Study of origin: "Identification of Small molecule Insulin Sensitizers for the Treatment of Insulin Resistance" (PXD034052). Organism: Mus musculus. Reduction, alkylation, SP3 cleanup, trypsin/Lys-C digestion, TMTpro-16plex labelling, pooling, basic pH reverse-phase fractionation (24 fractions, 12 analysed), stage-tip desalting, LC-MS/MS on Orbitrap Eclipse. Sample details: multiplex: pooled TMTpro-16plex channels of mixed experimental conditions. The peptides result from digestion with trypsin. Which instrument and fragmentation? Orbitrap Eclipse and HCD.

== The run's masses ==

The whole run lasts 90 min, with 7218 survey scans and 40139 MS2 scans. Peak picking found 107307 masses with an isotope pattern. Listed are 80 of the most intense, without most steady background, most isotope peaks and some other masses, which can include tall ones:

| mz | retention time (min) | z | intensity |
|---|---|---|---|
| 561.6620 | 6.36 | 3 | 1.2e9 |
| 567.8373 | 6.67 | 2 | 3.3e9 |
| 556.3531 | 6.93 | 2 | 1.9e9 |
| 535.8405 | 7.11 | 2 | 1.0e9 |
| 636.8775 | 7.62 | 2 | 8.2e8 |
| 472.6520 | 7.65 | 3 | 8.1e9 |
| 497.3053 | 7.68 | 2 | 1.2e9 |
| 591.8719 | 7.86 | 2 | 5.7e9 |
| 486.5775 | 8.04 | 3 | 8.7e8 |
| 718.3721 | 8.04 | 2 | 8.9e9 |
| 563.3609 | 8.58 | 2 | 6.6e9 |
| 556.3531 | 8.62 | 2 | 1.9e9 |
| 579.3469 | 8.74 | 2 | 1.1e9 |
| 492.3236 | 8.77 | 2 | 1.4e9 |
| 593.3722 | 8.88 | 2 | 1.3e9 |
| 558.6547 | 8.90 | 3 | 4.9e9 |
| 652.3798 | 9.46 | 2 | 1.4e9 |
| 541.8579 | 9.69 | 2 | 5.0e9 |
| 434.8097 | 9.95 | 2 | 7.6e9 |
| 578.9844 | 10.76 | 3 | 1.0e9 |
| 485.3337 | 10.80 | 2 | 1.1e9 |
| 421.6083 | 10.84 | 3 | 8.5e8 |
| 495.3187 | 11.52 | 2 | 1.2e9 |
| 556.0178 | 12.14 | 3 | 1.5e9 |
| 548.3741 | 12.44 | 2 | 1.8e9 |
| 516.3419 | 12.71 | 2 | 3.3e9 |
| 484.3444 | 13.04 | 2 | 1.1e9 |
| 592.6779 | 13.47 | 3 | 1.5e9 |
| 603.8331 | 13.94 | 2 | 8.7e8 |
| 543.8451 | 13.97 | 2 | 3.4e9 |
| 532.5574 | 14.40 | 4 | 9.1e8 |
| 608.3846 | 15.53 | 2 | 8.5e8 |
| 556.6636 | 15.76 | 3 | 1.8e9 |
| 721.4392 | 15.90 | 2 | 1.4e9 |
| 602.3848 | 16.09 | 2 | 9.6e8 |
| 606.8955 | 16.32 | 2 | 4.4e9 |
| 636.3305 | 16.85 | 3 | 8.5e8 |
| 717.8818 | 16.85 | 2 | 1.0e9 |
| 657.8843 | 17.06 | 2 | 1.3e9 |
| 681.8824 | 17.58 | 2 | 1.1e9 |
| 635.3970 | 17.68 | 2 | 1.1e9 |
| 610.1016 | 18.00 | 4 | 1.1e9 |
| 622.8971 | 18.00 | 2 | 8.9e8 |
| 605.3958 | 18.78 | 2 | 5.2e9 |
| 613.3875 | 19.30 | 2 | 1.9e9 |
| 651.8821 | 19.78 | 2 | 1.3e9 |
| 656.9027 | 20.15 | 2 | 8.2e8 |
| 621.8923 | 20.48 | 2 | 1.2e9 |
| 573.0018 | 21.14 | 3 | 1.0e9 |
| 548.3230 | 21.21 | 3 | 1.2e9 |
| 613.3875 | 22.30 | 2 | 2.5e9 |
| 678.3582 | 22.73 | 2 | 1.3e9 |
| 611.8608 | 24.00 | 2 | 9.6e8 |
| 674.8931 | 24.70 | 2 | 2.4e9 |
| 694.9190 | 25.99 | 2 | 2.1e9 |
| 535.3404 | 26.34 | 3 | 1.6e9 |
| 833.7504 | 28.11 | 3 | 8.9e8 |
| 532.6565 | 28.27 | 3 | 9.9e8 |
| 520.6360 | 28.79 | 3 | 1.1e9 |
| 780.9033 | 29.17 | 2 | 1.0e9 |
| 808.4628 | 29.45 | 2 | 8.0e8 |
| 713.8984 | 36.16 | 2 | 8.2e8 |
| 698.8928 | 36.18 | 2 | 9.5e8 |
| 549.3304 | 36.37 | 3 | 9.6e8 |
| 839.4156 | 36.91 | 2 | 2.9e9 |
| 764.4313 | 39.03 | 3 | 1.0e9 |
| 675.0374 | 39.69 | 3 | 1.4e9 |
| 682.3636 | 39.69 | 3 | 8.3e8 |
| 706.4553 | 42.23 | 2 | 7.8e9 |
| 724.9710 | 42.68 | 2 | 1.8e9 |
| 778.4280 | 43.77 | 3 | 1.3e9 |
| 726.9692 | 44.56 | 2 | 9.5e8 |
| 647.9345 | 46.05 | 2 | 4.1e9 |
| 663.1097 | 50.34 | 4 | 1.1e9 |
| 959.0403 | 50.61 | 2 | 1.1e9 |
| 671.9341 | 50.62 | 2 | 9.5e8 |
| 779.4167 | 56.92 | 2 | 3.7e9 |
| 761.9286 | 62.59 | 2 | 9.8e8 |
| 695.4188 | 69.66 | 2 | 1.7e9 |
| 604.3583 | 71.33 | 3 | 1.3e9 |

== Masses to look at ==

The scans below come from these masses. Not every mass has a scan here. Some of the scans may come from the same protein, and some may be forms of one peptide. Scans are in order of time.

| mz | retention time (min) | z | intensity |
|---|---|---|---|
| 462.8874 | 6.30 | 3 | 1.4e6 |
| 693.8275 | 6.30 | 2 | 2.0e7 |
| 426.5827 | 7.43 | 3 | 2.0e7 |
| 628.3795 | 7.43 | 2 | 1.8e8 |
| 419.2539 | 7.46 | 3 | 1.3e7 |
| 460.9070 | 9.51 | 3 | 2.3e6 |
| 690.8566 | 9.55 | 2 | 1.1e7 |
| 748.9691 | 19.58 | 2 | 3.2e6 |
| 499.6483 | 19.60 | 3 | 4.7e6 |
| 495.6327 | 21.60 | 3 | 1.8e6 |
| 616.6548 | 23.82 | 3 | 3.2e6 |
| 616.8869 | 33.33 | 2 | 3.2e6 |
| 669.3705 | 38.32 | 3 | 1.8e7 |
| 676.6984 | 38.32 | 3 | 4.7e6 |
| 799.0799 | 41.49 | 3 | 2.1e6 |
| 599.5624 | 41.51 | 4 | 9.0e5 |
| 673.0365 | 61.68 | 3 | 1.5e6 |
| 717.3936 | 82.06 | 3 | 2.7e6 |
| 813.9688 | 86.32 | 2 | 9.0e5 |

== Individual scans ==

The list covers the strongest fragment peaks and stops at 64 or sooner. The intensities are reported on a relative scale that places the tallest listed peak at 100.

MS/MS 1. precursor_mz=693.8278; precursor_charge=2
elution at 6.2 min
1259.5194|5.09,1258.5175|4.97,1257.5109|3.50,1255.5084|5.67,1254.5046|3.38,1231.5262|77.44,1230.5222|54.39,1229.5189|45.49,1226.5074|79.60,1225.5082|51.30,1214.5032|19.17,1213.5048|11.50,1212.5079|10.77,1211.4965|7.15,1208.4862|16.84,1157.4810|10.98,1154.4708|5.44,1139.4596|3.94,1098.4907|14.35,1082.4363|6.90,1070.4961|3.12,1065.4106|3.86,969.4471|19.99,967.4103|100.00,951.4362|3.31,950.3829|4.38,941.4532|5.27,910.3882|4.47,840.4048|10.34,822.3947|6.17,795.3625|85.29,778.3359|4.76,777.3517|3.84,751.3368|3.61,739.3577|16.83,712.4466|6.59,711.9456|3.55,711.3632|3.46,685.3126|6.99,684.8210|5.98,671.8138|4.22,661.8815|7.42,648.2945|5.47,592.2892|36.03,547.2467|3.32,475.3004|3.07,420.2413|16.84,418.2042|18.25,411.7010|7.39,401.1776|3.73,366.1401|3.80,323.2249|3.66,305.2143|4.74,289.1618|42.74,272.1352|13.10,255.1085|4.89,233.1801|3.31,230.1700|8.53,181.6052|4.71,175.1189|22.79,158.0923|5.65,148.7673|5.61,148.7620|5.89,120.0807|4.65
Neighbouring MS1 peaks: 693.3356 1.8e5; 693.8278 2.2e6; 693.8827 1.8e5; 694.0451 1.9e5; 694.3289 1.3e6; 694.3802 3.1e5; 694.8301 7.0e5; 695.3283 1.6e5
Fragment ions:
| m/z | ion |
|---|---|
| 120.0807 | imm F |
| 158.0923 | y1-NH3 |
| 175.1189 | y1 |
| 272.1352 | y2-NH3 |
| 289.1618 | y2 |
| 305.2143 | whole tag |
| 401.1776 | y3-NH3 |
| 418.2042 | y3 |
| 420.2413 | b1 |
| 547.2467 | y4 |
| 592.2892 | b3 |
| 648.2945 | y5 |
| 684.8210 | precursor-H2O 2+ |
| 685.3126 | precursor-NH3 2+ |
| 711.3632 | a4 |
| 739.3577 | b4 |
| 777.3517 | y6-H2O |
| 778.3359 | y6-NH3 |
| 795.3625 | y6 |
| 822.3947 | b5-H2O |
| 840.4048 | b5 |
| 910.3882 | y7 |
| 941.4532 | a6 |
| 950.3829 | y8-NH3 |
| 951.4362 | b6-H2O |
| 967.4103 | y8 |
| 969.4471 | b6 |
| 1070.4961 | a7 |
| 1098.4907 | b7 |
Proposed peptide: [+304.2071]-DGDFTEENR, 99%

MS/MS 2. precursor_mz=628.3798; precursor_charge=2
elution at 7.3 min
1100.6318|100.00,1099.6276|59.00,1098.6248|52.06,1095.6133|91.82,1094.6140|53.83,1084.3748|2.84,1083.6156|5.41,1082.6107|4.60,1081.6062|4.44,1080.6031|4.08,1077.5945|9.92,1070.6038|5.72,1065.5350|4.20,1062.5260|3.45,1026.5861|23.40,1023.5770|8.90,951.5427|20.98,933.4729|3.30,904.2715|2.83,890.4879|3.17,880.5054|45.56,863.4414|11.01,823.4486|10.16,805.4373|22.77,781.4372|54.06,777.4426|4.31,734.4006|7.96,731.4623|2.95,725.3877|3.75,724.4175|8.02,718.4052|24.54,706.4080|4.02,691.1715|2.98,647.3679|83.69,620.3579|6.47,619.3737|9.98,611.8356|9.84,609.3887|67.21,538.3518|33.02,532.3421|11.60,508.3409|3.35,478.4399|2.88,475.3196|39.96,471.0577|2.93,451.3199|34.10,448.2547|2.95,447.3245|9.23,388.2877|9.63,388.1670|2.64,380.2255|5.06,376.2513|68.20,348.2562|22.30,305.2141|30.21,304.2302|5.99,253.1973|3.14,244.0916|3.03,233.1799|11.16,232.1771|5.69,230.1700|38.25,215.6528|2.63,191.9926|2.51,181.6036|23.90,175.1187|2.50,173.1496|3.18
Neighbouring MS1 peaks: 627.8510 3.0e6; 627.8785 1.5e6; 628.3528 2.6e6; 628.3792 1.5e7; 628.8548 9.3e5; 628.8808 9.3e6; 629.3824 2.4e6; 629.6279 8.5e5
Fragment ions:
| m/z | ion |
|---|---|
| 244.0916 | int(GDA) |
| 305.2141 | whole tag |
| 348.2562 | a1 |
| 376.2513 | b1 |
| 447.3245 | a2 |
| 451.3199 | y1 |
| 475.3196 | b2 |
| 532.3421 | b3 |
| 538.3518 | y2 |
| 609.3887 | y3 |
| 619.3737 | precursor-H2O 2+ |
| 647.3679 | b4 |
| 706.4080 | y4-H2O |
| 718.4052 | b5 |
| 724.4175 | y4 |
| 777.4426 | a6 |
| 781.4372 | y5 |
| 805.4373 | b6 |
| 880.5054 | y6 |
Proposed peptide: [+304.2071]-AVGDASK[+304.2071], 98%

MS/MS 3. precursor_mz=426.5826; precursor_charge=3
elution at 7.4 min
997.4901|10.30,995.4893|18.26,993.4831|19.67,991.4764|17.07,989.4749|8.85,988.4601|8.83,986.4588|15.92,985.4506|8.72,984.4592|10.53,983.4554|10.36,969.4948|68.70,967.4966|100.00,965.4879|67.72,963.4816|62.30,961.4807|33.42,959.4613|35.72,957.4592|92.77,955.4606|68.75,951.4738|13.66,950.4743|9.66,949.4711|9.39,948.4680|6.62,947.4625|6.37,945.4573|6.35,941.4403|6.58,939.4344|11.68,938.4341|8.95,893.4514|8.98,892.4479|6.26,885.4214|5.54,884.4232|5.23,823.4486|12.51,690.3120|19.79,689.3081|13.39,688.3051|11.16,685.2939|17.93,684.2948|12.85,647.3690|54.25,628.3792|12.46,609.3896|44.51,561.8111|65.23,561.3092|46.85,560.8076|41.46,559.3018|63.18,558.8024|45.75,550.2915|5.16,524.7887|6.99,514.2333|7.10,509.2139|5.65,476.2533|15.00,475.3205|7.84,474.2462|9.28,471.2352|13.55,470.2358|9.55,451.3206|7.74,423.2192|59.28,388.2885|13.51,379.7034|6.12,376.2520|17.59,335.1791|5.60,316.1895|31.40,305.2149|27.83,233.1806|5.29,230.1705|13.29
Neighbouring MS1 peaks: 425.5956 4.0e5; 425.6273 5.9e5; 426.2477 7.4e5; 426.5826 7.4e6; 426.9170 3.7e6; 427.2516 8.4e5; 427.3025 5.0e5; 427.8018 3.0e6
Fragment ions: -
Proposed peptide: no confident match

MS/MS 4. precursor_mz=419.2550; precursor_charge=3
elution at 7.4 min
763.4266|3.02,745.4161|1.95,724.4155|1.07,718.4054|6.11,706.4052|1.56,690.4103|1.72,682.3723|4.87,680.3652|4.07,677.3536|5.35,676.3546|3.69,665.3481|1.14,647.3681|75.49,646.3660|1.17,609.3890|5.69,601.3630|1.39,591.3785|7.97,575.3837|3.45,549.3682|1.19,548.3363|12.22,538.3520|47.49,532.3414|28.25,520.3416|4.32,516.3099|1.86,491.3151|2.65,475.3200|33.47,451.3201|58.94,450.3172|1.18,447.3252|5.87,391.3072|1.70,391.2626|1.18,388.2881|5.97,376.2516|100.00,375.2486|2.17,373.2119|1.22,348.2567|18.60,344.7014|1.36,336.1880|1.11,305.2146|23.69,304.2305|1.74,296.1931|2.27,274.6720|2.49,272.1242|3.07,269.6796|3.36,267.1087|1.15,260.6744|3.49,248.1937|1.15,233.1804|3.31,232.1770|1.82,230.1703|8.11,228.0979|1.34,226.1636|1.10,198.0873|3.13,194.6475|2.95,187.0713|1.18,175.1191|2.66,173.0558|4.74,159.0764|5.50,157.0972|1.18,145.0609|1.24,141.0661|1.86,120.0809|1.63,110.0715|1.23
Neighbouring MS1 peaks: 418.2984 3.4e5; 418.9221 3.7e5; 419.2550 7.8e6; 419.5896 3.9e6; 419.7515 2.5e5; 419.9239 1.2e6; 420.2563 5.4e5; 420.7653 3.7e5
Same neutral mass as scan 2, at another charge and at about the same time. Shared peaks include that scan's b2, b3, b4, b5, y1, y2, y3 and y4.
Fragment ions:
| m/z | ion |
|---|---|
| 141.0661 | int(AS-H2O) |
| 145.0609 | int(GD-CO) |
| 157.0972 | int(VG) |
| 159.0764 | int(AS) |
| 173.0558 | int(GD) |
| 187.0713 | int(DA) |
| 226.1636 | y1 2+ |
| 260.6744 | y2-H2O 2+ |
| 269.6796 | y2 2+ |
| 272.1242 | int(VGD) |
| 296.1931 | y3-H2O 2+ |
| 305.2146 | whole tag |
| 348.2567 | a1 |
| 376.2516 | b1 |
| 447.3252 | a2 |
| 451.3201 | y1 |
| 475.3200 | b2 |
| 520.3416 | y2-H2O |
| 532.3414 | b3 |
| 538.3520 | y2 |
| 591.3785 | y3-H2O |
| 609.3890 | y3 |
| 647.3681 | b4 |
| 690.4103 | a5 |
| 706.4052 | y4-H2O |
| 718.4054 | b5 |
| 724.4155 | y4 |
| 763.4266 | y5-H2O |
Proposed peptide: [+304.2071]-AVGDASK[+304.2071], 99%

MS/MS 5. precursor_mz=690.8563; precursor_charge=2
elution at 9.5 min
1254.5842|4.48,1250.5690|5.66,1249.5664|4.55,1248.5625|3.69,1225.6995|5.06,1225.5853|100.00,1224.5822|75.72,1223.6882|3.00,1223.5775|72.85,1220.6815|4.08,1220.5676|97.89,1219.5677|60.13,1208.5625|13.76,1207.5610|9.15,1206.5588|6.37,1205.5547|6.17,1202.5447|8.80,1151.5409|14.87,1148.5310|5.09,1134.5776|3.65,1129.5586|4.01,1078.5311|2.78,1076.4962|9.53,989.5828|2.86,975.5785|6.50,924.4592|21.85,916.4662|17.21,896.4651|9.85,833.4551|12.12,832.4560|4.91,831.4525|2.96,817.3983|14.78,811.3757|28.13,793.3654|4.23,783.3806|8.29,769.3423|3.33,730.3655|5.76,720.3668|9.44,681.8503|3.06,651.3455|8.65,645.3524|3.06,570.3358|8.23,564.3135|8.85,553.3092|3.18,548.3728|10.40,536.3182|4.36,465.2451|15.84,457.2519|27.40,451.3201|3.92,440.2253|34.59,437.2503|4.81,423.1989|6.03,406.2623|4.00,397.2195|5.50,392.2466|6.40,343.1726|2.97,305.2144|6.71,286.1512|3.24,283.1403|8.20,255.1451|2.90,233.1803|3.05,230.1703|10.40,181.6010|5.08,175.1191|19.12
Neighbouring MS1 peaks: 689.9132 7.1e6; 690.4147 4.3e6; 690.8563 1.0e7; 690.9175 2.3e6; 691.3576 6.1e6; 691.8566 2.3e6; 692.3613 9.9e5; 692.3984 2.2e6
Fragment ions:
| m/z | ion |
|---|---|
| 175.1191 | y1 |
| 283.1403 | int(PGQ) |
| 286.1512 | y2-NH3 |
| 305.2144 | whole tag |
| 343.1726 | y3-NH3 |
| 437.2503 | a1 |
| 440.2253 | y4-NH3 |
| 457.2519 | y4 |
| 465.2451 | b1 |
| 536.3182 | a2 |
| 553.3092 | y5-NH3 |
| 564.3135 | b2 |
| 570.3358 | y5 |
| 651.3455 | b3 |
| 681.8503 | precursor-H2O 2+ |
| 730.3655 | y6 |
| 783.3806 | a4 |
| 793.3654 | b4-H2O |
| 811.3757 | b4 |
| 817.3983 | y7 |
| 896.4651 | a5 |
| 916.4662 | y8 |
| 924.4592 | b5 |
| 1078.5311 | b7 |
Proposed peptide: [+304.2071]-C[+57.0215]VSC[+57.0215]LPGQR, 99%

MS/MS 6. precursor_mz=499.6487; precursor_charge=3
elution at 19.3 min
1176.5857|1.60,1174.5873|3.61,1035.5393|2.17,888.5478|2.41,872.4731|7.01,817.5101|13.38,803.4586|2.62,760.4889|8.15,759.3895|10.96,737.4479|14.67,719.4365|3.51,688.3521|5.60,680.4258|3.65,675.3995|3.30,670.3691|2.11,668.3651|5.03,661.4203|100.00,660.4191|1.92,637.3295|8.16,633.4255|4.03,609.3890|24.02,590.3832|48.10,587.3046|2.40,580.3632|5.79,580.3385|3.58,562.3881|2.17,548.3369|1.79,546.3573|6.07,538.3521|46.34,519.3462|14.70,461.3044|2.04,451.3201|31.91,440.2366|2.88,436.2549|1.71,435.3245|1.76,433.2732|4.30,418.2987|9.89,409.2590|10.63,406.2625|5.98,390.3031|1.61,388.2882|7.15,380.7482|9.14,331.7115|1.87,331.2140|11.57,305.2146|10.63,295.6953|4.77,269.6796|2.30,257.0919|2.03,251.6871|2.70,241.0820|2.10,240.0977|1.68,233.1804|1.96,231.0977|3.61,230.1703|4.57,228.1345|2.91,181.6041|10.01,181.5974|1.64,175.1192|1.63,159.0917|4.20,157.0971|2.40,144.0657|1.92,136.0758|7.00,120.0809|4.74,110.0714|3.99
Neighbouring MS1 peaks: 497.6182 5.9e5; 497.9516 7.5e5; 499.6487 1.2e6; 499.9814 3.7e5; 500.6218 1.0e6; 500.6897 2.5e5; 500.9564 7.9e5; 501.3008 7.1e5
Fragment ions:
| m/z | ion |
|---|---|
| 157.0971 | int(VG) |
| 228.1345 | int(AVG) |
| 269.6796 | y2 2+ |
| 305.2146 | whole tag |
| 331.7115 | y4-H2O 2+ |
| 406.2625 | b1 |
| 451.3201 | y1 |
| 519.3462 | b2 |
| 538.3521 | y2 |
| 562.3881 | a3 |
| 590.3832 | b3 |
| 609.3890 | y3 |
| 633.4255 | a4 |
| 661.4203 | b4 |
| 680.4258 | y4 |
| 719.4365 | y5-H2O |
| 737.4479 | y5 |
| 760.4889 | b5 |
| 817.5101 | b6 |
| 888.5478 | b7 |
Proposed peptide: [+304.2071]-TLAAVGAASK[+304.2071], 99%

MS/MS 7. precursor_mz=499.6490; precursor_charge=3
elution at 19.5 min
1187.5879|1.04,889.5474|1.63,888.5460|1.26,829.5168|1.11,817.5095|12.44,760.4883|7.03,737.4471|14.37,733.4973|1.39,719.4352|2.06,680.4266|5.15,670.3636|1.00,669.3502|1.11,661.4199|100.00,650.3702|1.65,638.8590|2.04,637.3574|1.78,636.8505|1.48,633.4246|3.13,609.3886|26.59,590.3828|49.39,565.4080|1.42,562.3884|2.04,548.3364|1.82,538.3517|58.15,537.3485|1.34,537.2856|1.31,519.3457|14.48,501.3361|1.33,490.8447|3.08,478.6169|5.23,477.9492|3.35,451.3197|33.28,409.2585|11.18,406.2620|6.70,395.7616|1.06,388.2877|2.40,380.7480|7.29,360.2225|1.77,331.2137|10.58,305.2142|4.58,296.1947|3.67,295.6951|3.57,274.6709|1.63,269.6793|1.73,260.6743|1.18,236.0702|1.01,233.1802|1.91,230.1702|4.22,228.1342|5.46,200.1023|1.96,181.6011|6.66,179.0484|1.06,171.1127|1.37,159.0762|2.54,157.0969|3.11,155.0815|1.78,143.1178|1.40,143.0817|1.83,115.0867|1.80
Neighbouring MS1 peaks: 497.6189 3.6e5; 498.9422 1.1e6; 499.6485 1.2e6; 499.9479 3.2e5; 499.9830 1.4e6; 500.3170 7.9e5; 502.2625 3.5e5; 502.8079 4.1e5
Same precursor as scan 6 and at about the same time. Shared peaks include that scan's b6, b7, y1, y2, y2 2+, y3, y4 and y5.
Fragment ions:
| m/z | ion |
|---|---|
| 115.0867 | int(AA-CO) |
| 143.0817 | int(AA) |
| 143.1178 | int(AV-CO) |
| 157.0969 | int(VG) |
| 159.0762 | int(AS) |
| 171.1127 | int(AV) |
| 200.1023 | int(GAA) |
| 228.1342 | int(AVG) |
| 260.6743 | y2-H2O 2+ |
| 269.6793 | y2 2+ |
| 296.1947 | y3-H2O 2+ |
| 305.2142 | whole tag |
| 360.2225 | y5-H2O 2+ |
| 406.2620 | b1 |
| 451.3197 | y1 |
| 501.3361 | b2-H2O |
| 519.3457 | b2 |
| 538.3517 | y2 |
| 562.3884 | a3 |
| 590.3828 | b3 |
| 609.3886 | y3 |
| 633.4246 | a4 |
| 661.4199 | b4 |
| 680.4266 | y4 |
| 719.4352 | y5-H2O |
| 737.4471 | y5 |
| 760.4883 | b5 |
| 817.5095 | b6 |
| 888.5460 | b7 |
| 889.5474 | y7-H2O |
Proposed peptide: [+304.2071]-TLAAVGAASK[+304.2071], 99%

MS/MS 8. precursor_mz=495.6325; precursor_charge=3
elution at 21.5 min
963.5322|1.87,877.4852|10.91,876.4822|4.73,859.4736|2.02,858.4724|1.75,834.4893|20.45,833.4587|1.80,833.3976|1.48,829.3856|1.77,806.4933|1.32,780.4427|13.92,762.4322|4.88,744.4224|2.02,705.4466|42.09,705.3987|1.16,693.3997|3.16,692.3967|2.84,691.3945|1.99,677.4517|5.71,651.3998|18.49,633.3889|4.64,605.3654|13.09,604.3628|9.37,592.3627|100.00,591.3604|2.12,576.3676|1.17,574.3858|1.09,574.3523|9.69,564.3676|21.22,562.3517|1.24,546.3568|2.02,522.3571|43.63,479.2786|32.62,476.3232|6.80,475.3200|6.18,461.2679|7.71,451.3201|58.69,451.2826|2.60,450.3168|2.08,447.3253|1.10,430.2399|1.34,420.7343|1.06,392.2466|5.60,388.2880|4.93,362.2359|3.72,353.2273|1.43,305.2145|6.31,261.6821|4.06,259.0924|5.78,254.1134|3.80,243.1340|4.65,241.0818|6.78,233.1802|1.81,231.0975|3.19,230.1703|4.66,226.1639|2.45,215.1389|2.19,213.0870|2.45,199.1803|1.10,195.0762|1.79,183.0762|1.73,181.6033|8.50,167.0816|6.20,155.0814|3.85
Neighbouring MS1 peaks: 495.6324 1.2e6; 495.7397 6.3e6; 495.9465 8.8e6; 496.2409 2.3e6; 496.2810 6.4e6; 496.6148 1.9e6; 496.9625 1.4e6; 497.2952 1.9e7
Fragment ions:
| m/z | ion |
|---|---|
| 215.1389 | int(IE-CO) |
| 226.1639 | y1 2+ |
| 231.0975 | int(EE-CO) |
| 241.0818 | int(EE-H2O) |
| 243.1340 | int(IE) |
| 259.0924 | int(EE) |
| 261.6821 | y2 2+ |
| 305.2145 | whole tag |
| 392.2466 | b1 |
| 451.2826 | a2 |
| 451.3201 | y1 |
| 461.2679 | b2-H2O |
| 479.2786 | b2 |
| 522.3571 | y2 |
| 564.3676 | a3 |
| 574.3523 | b3-H2O |
| 592.3627 | b3 |
| 633.3889 | y3-H2O |
| 651.3998 | y3 |
| 677.4517 | a4 |
| 705.4466 | b4 |
| 762.4322 | y4-H2O |
| 780.4427 | y4 |
| 806.4933 | a5 |
| 834.4893 | b5 |
| 963.5322 | b6 |
Proposed peptide: [+304.2071]-SSLIEEAK[+304.2071], 99%

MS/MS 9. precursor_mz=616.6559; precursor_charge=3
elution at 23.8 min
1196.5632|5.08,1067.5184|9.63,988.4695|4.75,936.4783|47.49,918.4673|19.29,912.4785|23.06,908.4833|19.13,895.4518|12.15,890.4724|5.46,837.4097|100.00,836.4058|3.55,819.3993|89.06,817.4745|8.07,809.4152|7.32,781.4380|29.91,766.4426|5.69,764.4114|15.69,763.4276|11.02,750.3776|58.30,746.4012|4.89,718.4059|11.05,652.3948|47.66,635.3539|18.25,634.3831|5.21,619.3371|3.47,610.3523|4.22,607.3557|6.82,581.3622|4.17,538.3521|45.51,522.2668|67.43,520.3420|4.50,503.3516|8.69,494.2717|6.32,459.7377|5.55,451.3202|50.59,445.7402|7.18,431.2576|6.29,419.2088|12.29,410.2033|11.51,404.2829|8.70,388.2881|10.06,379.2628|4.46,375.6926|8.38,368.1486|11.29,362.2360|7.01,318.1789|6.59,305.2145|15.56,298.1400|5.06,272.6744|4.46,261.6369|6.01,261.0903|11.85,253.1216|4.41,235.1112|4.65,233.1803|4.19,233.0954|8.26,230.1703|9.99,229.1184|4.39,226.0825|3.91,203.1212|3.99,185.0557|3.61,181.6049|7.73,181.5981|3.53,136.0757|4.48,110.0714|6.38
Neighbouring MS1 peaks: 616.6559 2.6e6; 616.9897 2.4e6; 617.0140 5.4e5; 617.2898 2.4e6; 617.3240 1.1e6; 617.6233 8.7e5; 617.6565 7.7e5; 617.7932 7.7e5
Fragment ions:
| m/z | ion |
|---|---|
| 229.1184 | int(LD) |
| 233.0954 | int(ME-CO) |
| 261.0903 | int(ME) |
| 305.2145 | whole tag |
| 362.2360 | b1 |
| 451.3202 | y1 |
| 494.2717 | a2 |
| 520.3420 | y2-H2O |
| 522.2668 | b2 |
| 538.3521 | y2 |
| 607.3557 | a3 |
| 634.3831 | y3-H2O |
| 635.3539 | b3 |
| 652.3948 | y3 |
| 750.3776 | b4 |
| 763.4276 | y4-H2O |
| 764.4114 | y4-NH3 |
| 781.4380 | y4 |
| 809.4152 | a5 |
| 819.3993 | b5-H2O |
| 837.4097 | b5 |
| 895.4518 | y5-NH3 |
| 908.4833 | a6 |
| 912.4785 | y5 |
| 918.4673 | b6-H2O |
| 936.4783 | b6 |
| 1067.5184 | b7 |
| 1196.5632 | b8 |
Proposed peptide: [+304.2071]-GC[+57.0215]LDSVMENSK[+304.2071], 99%

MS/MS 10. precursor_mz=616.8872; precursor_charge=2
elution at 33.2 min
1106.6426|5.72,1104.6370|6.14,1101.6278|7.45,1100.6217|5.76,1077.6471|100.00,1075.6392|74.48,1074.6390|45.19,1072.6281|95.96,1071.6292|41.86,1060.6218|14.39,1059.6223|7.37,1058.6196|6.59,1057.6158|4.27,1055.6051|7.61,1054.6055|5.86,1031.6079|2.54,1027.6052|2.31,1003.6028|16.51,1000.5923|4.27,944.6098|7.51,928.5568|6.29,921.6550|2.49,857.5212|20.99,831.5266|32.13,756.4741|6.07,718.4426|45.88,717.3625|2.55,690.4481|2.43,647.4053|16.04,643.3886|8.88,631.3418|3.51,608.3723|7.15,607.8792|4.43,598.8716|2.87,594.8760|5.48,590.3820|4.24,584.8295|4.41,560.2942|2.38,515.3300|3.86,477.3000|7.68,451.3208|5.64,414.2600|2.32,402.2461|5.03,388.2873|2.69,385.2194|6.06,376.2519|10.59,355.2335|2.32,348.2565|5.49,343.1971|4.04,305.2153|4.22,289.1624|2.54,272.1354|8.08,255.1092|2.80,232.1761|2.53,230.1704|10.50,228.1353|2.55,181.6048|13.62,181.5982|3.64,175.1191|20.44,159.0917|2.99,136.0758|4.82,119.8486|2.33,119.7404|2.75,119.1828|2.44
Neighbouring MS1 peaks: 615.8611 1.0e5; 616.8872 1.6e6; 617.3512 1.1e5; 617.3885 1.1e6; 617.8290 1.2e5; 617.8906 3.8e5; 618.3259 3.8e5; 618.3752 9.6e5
Fragment ions:
| m/z | ion |
|---|---|
| 175.1191 | y1 |
| 272.1354 | y2-NH3 |
| 289.1624 | y2 |
| 305.2153 | whole tag |
| 343.1971 | int(TLGA) |
| 348.2565 | a1 |
| 355.2335 | int(LGAI) |
| 376.2519 | b1 |
| 385.2194 | y3-NH3 |
| 402.2461 | y3 |
| 477.3000 | b2 |
| 515.3300 | y4 |
| 590.3820 | b3 |
| 607.8792 | precursor-H2O 2+ |
| 608.3723 | precursor-NH3 2+ |
| 643.3886 | y6 |
| 647.4053 | b4 |
| 690.4481 | a5 |
| 718.4426 | b5 |
| 756.4741 | y7 |
| 831.5266 | b6 |
| 857.5212 | y8 |
| 944.6098 | b7 |
Proposed peptide: [+304.2071]-ATLGAILNR, 99%

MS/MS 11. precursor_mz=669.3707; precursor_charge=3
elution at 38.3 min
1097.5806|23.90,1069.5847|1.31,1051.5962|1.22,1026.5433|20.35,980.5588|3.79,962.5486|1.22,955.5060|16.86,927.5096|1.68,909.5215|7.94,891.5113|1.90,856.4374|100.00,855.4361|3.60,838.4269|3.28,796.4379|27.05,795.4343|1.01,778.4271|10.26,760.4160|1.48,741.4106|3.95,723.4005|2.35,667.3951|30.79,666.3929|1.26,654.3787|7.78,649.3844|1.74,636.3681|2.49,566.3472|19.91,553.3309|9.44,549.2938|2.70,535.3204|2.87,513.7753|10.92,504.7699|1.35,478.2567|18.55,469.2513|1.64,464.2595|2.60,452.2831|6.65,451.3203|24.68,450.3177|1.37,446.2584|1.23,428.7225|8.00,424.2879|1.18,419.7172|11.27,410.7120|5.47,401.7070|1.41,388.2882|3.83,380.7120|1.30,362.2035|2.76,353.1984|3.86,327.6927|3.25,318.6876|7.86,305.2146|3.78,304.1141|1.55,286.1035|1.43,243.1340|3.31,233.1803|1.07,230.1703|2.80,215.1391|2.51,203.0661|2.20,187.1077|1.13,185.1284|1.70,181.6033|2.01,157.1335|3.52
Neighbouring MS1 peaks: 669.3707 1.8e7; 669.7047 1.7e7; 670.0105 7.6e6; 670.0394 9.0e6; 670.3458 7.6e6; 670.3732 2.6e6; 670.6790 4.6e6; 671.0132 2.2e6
Fragment ions:
| m/z | ion |
|---|---|
| 157.1335 | int(AI-CO) |
| 185.1284 | int(AI) |
| 203.0661 | int(SD) |
| 215.1391 | int(IE-CO) |
| 243.1340 | int(IE) |
| 286.1035 | int(TSD-H2O) |
| 304.1141 | int(TSD) |
| 305.2146 | whole tag |
| 424.2879 | a1 |
| 446.2584 | y5-H2O 2+ |
| 451.3203 | y1 |
| 452.2831 | b1 |
| 535.3204 | b2-H2O |
| 553.3309 | b2 |
| 566.3472 | y2 |
| 636.3681 | b3-H2O |
| 649.3844 | y3-H2O |
| 654.3787 | b3 |
| 667.3951 | y3 |
| 723.4005 | b4-H2O |
| 741.4106 | b4 |
| 778.4271 | y4-H2O |
| 796.4379 | y4 |
| 838.4269 | b5-H2O |
| 856.4374 | b5 |
| 891.5113 | y5-H2O |
| 909.5215 | y5 |
| 927.5096 | a6 |
| 955.5060 | b6 |
| 962.5486 | y6-H2O |
| 980.5588 | y6 |
| 1026.5433 | b7 |
| 1051.5962 | y7 |
| 1069.5847 | a8 |
| 1097.5806 | b8 |
Proposed peptide: [+304.2071]-FTTSDVAAIETDK[+304.2071], 99%

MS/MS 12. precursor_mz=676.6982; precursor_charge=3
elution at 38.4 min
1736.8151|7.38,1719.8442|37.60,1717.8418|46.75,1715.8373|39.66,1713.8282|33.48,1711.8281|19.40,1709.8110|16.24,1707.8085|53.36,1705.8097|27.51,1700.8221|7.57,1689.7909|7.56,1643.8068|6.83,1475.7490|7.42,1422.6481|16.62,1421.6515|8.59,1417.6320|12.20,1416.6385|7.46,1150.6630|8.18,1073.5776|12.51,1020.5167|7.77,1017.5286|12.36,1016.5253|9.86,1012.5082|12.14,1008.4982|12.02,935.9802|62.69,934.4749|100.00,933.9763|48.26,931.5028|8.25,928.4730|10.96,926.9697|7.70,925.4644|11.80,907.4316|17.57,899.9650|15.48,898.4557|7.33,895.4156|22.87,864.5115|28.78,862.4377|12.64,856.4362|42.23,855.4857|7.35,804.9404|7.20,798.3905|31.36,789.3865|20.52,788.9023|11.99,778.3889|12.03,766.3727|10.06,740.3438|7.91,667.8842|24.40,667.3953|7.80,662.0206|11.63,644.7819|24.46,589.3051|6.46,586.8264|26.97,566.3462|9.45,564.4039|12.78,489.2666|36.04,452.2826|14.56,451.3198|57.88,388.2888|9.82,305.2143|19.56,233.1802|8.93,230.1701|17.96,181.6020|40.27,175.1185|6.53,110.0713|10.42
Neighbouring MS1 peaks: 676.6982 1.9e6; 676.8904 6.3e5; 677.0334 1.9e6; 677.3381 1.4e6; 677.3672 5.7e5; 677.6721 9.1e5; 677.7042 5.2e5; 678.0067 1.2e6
Against scan 11, this peptide measures about 21.98 Da heavier. Shared peaks include that scan's b1, b5, y1, y2 and y3. Shifted by that mass: that scan's y5 to 931.5028, y7 to 1073.5776.
Fragment ions:
| m/z | ion |
|---|---|
| 305.2143 | whole tag |
| 451.3198 | y1 |
| 452.2826 | b1 |
| 566.3462 | y2 |
| 586.8264 | y8 2+ |
| 667.3953 | y3 |
| 788.9023 | y12 2+ |
| 856.4362 | b5 |
| 931.5028 | y5 |
| 1073.5776 | y7 |
| 1475.7490 | y11 |
Proposed peptide: [+304.2071]-FTTSDVAAIETDK[+304.2071] with a sodium ion in place of a proton (+21.982 Da) (unlocalised), 90%

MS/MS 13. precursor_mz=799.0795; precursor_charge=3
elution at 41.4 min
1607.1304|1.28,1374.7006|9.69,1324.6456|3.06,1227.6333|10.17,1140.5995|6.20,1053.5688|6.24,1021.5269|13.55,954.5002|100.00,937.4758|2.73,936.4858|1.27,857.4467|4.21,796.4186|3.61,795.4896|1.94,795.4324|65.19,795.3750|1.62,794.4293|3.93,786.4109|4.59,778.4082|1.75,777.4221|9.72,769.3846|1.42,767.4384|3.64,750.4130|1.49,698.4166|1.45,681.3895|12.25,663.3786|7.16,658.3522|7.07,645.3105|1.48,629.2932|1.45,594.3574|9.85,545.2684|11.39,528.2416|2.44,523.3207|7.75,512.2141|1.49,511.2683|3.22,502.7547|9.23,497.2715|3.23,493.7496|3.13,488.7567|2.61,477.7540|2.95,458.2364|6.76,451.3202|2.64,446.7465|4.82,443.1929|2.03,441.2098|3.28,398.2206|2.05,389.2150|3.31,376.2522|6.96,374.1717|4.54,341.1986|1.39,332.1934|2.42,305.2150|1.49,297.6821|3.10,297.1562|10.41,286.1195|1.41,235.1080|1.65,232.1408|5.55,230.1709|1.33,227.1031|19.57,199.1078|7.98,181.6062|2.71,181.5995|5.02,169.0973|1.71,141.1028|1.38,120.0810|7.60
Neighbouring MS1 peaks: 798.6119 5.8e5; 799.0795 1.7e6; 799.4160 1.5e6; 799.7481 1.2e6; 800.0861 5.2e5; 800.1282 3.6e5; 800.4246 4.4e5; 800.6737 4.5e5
Fragment ions:
| m/z | ion |
|---|---|
| 120.0810 | imm F |
| 141.1028 | int(PA-CO) |
| 169.0973 | int(PA) |
| 199.1078 | int(PE-CO) |
| 227.1031 | int(PE) |
| 232.1408 | y2 |
| 235.1080 | int(FS) |
| 297.1562 | int(PAQ) |
| 305.2150 | whole tag |
| 374.1717 | int(PEF) |
| 376.2522 | b1 |
| 441.2098 | y4-NH3 |
| 458.2364 | y4 |
| 477.7540 | y9 2+ |
| 497.2715 | int(PAQIS) |
| 523.3207 | b2 |
| 528.2416 | y5-NH3 |
| 545.2684 | y5 |
| 594.3574 | b3 |
| 658.3522 | y6 |
| 663.3786 | b4-H2O |
| 681.3895 | b4 |
| 767.4384 | a5 |
| 769.3846 | y7-NH3 |
| 777.4221 | b5-H2O |
| 778.4082 | b5-NH3 |
| 786.4109 | y7 |
| 795.4324 | b5 |
| 857.4467 | y8 |
| 936.4858 | y9-H2O |
| 937.4758 | y9-NH3 |
| 954.5002 | y9 |
| 1021.5269 | b7 |
| 1053.5688 | y10 |
| 1140.5995 | y11 |
| 1227.6333 | y12 |
| 1324.6456 | b10-H2O |
| 1374.7006 | y13 |
Proposed peptide: [+304.2071]-AFASNPEFSSVPAQISPEGR, 99%

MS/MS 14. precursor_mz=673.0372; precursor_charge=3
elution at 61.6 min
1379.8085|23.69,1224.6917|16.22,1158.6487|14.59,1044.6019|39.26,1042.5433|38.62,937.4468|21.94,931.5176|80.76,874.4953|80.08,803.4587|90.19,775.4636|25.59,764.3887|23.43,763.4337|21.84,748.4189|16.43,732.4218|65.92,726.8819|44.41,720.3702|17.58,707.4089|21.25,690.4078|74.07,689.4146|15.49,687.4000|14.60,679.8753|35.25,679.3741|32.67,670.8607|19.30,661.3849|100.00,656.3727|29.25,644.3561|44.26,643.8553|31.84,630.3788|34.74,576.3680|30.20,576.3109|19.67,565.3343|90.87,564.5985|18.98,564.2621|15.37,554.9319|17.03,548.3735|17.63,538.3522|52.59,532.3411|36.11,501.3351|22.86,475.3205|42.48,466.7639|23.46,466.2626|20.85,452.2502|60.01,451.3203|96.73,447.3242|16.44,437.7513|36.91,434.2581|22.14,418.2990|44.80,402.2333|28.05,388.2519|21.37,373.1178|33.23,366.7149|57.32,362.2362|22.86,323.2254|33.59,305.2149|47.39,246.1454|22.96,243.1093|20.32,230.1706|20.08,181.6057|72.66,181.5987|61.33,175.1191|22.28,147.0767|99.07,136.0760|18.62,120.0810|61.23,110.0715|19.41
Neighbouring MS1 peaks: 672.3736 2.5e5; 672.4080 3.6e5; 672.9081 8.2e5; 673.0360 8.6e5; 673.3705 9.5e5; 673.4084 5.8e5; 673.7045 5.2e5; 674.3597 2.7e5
Fragment ions:
| m/z | ion |
|---|---|
| 147.0767 | y1 |
| 246.1454 | y2 |
| 305.2149 | whole tag |
| 418.2990 | b1 |
| 532.3411 | b2 |
| 644.3561 | b3-NH3 |
| 661.3849 | b3 |
| 732.4218 | b4 |
| 775.4636 | a5 |
| 803.4587 | b5 |
| 874.4953 | b6 |
| 931.5176 | b7 |
| 1044.6019 | b8 |
| 1158.6487 | b9 |
Proposed peptide: [+304.2071]-LNEAAAGLNQAATELVQ, 99%

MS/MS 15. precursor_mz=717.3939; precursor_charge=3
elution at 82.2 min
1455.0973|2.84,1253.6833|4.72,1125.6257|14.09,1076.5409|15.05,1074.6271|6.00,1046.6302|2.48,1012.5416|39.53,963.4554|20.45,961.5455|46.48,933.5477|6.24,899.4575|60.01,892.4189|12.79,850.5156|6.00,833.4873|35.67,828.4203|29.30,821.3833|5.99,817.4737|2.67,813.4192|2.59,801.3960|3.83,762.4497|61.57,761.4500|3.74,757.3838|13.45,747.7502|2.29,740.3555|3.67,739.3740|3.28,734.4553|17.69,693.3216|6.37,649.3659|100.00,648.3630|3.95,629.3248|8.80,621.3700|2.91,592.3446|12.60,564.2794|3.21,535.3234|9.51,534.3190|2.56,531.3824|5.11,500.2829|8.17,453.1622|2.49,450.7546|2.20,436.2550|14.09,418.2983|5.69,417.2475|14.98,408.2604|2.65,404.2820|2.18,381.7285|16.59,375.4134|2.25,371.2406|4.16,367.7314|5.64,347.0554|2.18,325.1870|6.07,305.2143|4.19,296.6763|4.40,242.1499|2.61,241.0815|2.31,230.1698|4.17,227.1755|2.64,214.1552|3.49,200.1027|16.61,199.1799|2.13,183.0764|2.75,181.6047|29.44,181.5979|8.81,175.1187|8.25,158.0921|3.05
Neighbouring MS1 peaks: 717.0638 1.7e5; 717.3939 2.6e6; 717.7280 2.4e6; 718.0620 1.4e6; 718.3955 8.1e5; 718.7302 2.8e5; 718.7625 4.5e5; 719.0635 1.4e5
Fragment ions:
| m/z | ion |
|---|---|
| 158.0921 | y1-NH3 |
| 175.1187 | y1 |
| 199.1799 | int(II-CO) |
| 200.1027 | int(AQ) |
| 214.1552 | int(QI-CO) |
| 227.1755 | int(II) |
| 242.1499 | int(QI) |
| 305.2143 | whole tag |
| 371.2406 | y3-CH4SO |
| 408.2604 | a1 |
| 436.2550 | b1 |
| 500.2829 | y4-CH4SO |
| 535.3234 | b2 |
| 564.2794 | y4 |
| 592.3446 | b3 |
| 621.3700 | a4 |
| 629.3248 | y5-CH4SO |
| 649.3659 | b4 |
| 693.3216 | y5 |
| 734.4553 | a5 |
| 757.3838 | y6-CH4SO |
| 762.4497 | b5 |
| 821.3833 | y6 |
| 828.4203 | y7-CH4SO |
| 833.4873 | b6 |
| 892.4189 | y7 |
| 899.4575 | y8-CH4SO |
| 933.5477 | a7 |
| 961.5455 | b7 |
| 963.4554 | y8 |
| 1012.5416 | y9-CH4SO |
| 1046.6302 | a8 |
| 1074.6271 | b8 |
| 1076.5409 | y9 |
| 1125.6257 | y10-CH4SO |
| 1253.6833 | y11-CH4SO |
Proposed peptide: [+304.2071]-MVGGIAQIIAAQEEM[+15.9949]LR, 99%

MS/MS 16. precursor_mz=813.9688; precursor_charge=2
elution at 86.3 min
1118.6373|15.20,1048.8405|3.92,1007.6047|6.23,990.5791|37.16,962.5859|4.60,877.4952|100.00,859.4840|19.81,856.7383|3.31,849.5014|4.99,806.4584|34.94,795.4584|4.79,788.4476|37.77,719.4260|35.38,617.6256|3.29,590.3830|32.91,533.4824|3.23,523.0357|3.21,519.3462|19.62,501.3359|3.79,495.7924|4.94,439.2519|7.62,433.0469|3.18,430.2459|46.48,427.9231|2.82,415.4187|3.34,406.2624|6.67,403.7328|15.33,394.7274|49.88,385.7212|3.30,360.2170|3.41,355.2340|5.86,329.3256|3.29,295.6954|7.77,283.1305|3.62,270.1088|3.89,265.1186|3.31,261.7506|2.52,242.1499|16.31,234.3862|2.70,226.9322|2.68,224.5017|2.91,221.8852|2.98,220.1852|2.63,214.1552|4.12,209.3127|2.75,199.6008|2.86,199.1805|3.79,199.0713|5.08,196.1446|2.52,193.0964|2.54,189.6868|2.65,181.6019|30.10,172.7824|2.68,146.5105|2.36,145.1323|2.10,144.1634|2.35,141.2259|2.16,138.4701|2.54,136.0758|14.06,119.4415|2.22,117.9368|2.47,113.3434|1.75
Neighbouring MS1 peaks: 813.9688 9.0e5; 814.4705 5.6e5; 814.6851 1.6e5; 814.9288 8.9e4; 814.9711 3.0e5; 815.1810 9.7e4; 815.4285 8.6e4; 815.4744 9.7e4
Fragment ions:
| m/z | ion |
|---|---|
| 136.0758 | imm Y |
| 214.1552 | int(LQ-CO) |
| 242.1499 | int(LQ) |
| 265.1186 | y2-H2O |
| 283.1305 | y2 |
| 355.2340 | int(LQL) |
| 406.2624 | b1 |
| 501.3359 | b2-H2O |
| 519.3462 | b2 |
| 590.3830 | b3 |
| 719.4260 | b4 |
| 788.4476 | b5-H2O |
| 806.4584 | b5 |
| 849.5014 | a6 |
| 859.4840 | b6-H2O |
| 877.4952 | b6 |
| 962.5859 | a7 |
| 990.5791 | b7 |
| 1118.6373 | b8 |
Proposed peptide: [+304.2071]-TLAESALQLLYT, 99%

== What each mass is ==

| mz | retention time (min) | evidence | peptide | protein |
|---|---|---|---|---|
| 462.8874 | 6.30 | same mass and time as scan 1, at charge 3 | [+304.2071]-DGDFTEENR | Tln1 |
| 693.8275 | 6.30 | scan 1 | [+304.2071]-DGDFTEENR | Tln1 |
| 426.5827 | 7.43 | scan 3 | unlabelled | - |
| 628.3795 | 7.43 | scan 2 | [+304.2071]-AVGDASK[+304.2071] | Tln1 |
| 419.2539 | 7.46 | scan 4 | [+304.2071]-AVGDASK[+304.2071] | Tln1 |
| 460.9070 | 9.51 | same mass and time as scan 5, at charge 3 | [+304.2071]-C[+57.0215]VSC[+57.0215]LPGQR | Tln1 |
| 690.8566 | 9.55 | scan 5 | [+304.2071]-C[+57.0215]VSC[+57.0215]LPGQR | Tln1 |
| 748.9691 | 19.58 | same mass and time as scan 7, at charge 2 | [+304.2071]-TLAAVGAASK[+304.2071] | Tln1 |
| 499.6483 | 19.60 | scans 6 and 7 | [+304.2071]-TLAAVGAASK[+304.2071] | Tln1 |
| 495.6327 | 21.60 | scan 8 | [+304.2071]-SSLIEEAK[+304.2071] | Tln1 |
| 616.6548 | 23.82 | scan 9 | [+304.2071]-GC[+57.0215]LDSVMENSK[+304.2071] | Tln1 |
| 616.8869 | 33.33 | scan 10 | [+304.2071]-ATLGAILNR | Hk1 |
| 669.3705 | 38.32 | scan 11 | [+304.2071]-FTTSDVAAIETDK[+304.2071] | Hk1 |
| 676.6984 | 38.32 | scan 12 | [+304.2071]-FTTSDVAAIETDK[+304.2071] + a sodium ion in place of a proton (+21.982 Da) (site open) | Hk1 |
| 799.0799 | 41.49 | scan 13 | [+304.2071]-AFASNPEFSSVPAQISPEGR | Tln1 |
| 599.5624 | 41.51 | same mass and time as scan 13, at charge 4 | [+304.2071]-AFASNPEFSSVPAQISPEGR | Tln1 |
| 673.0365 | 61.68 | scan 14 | [+304.2071]-LNEAAAGLNQAATELVQ | Tln1 |
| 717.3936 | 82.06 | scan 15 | [+304.2071]-MVGGIAQIIAAQEEM[+15.9949]LR | Tln1 |
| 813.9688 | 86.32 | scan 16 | [+304.2071]-TLAESALQLLYT | Tln1 |

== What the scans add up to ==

- Scans 1, 2, 4, 5, 6, 7, 8, 9, 13, 14, 15 and 16: 10 peptides of Talin-1 (Tln1, P26039). These scans cover residues 1163-1170, 1199-1207, 1215-1221, 1242-1258, 1391-1401, 1547-1555, 1574-1593, 1742-1751, 1767-1778 and 2494-2510 of its 2541 residues.
- Scans 10, 11 and 12: 2 peptides of Hexokinase-1 (Hk1, P17710). These scans cover residues 390-402 and 444-452 of its 974 residues.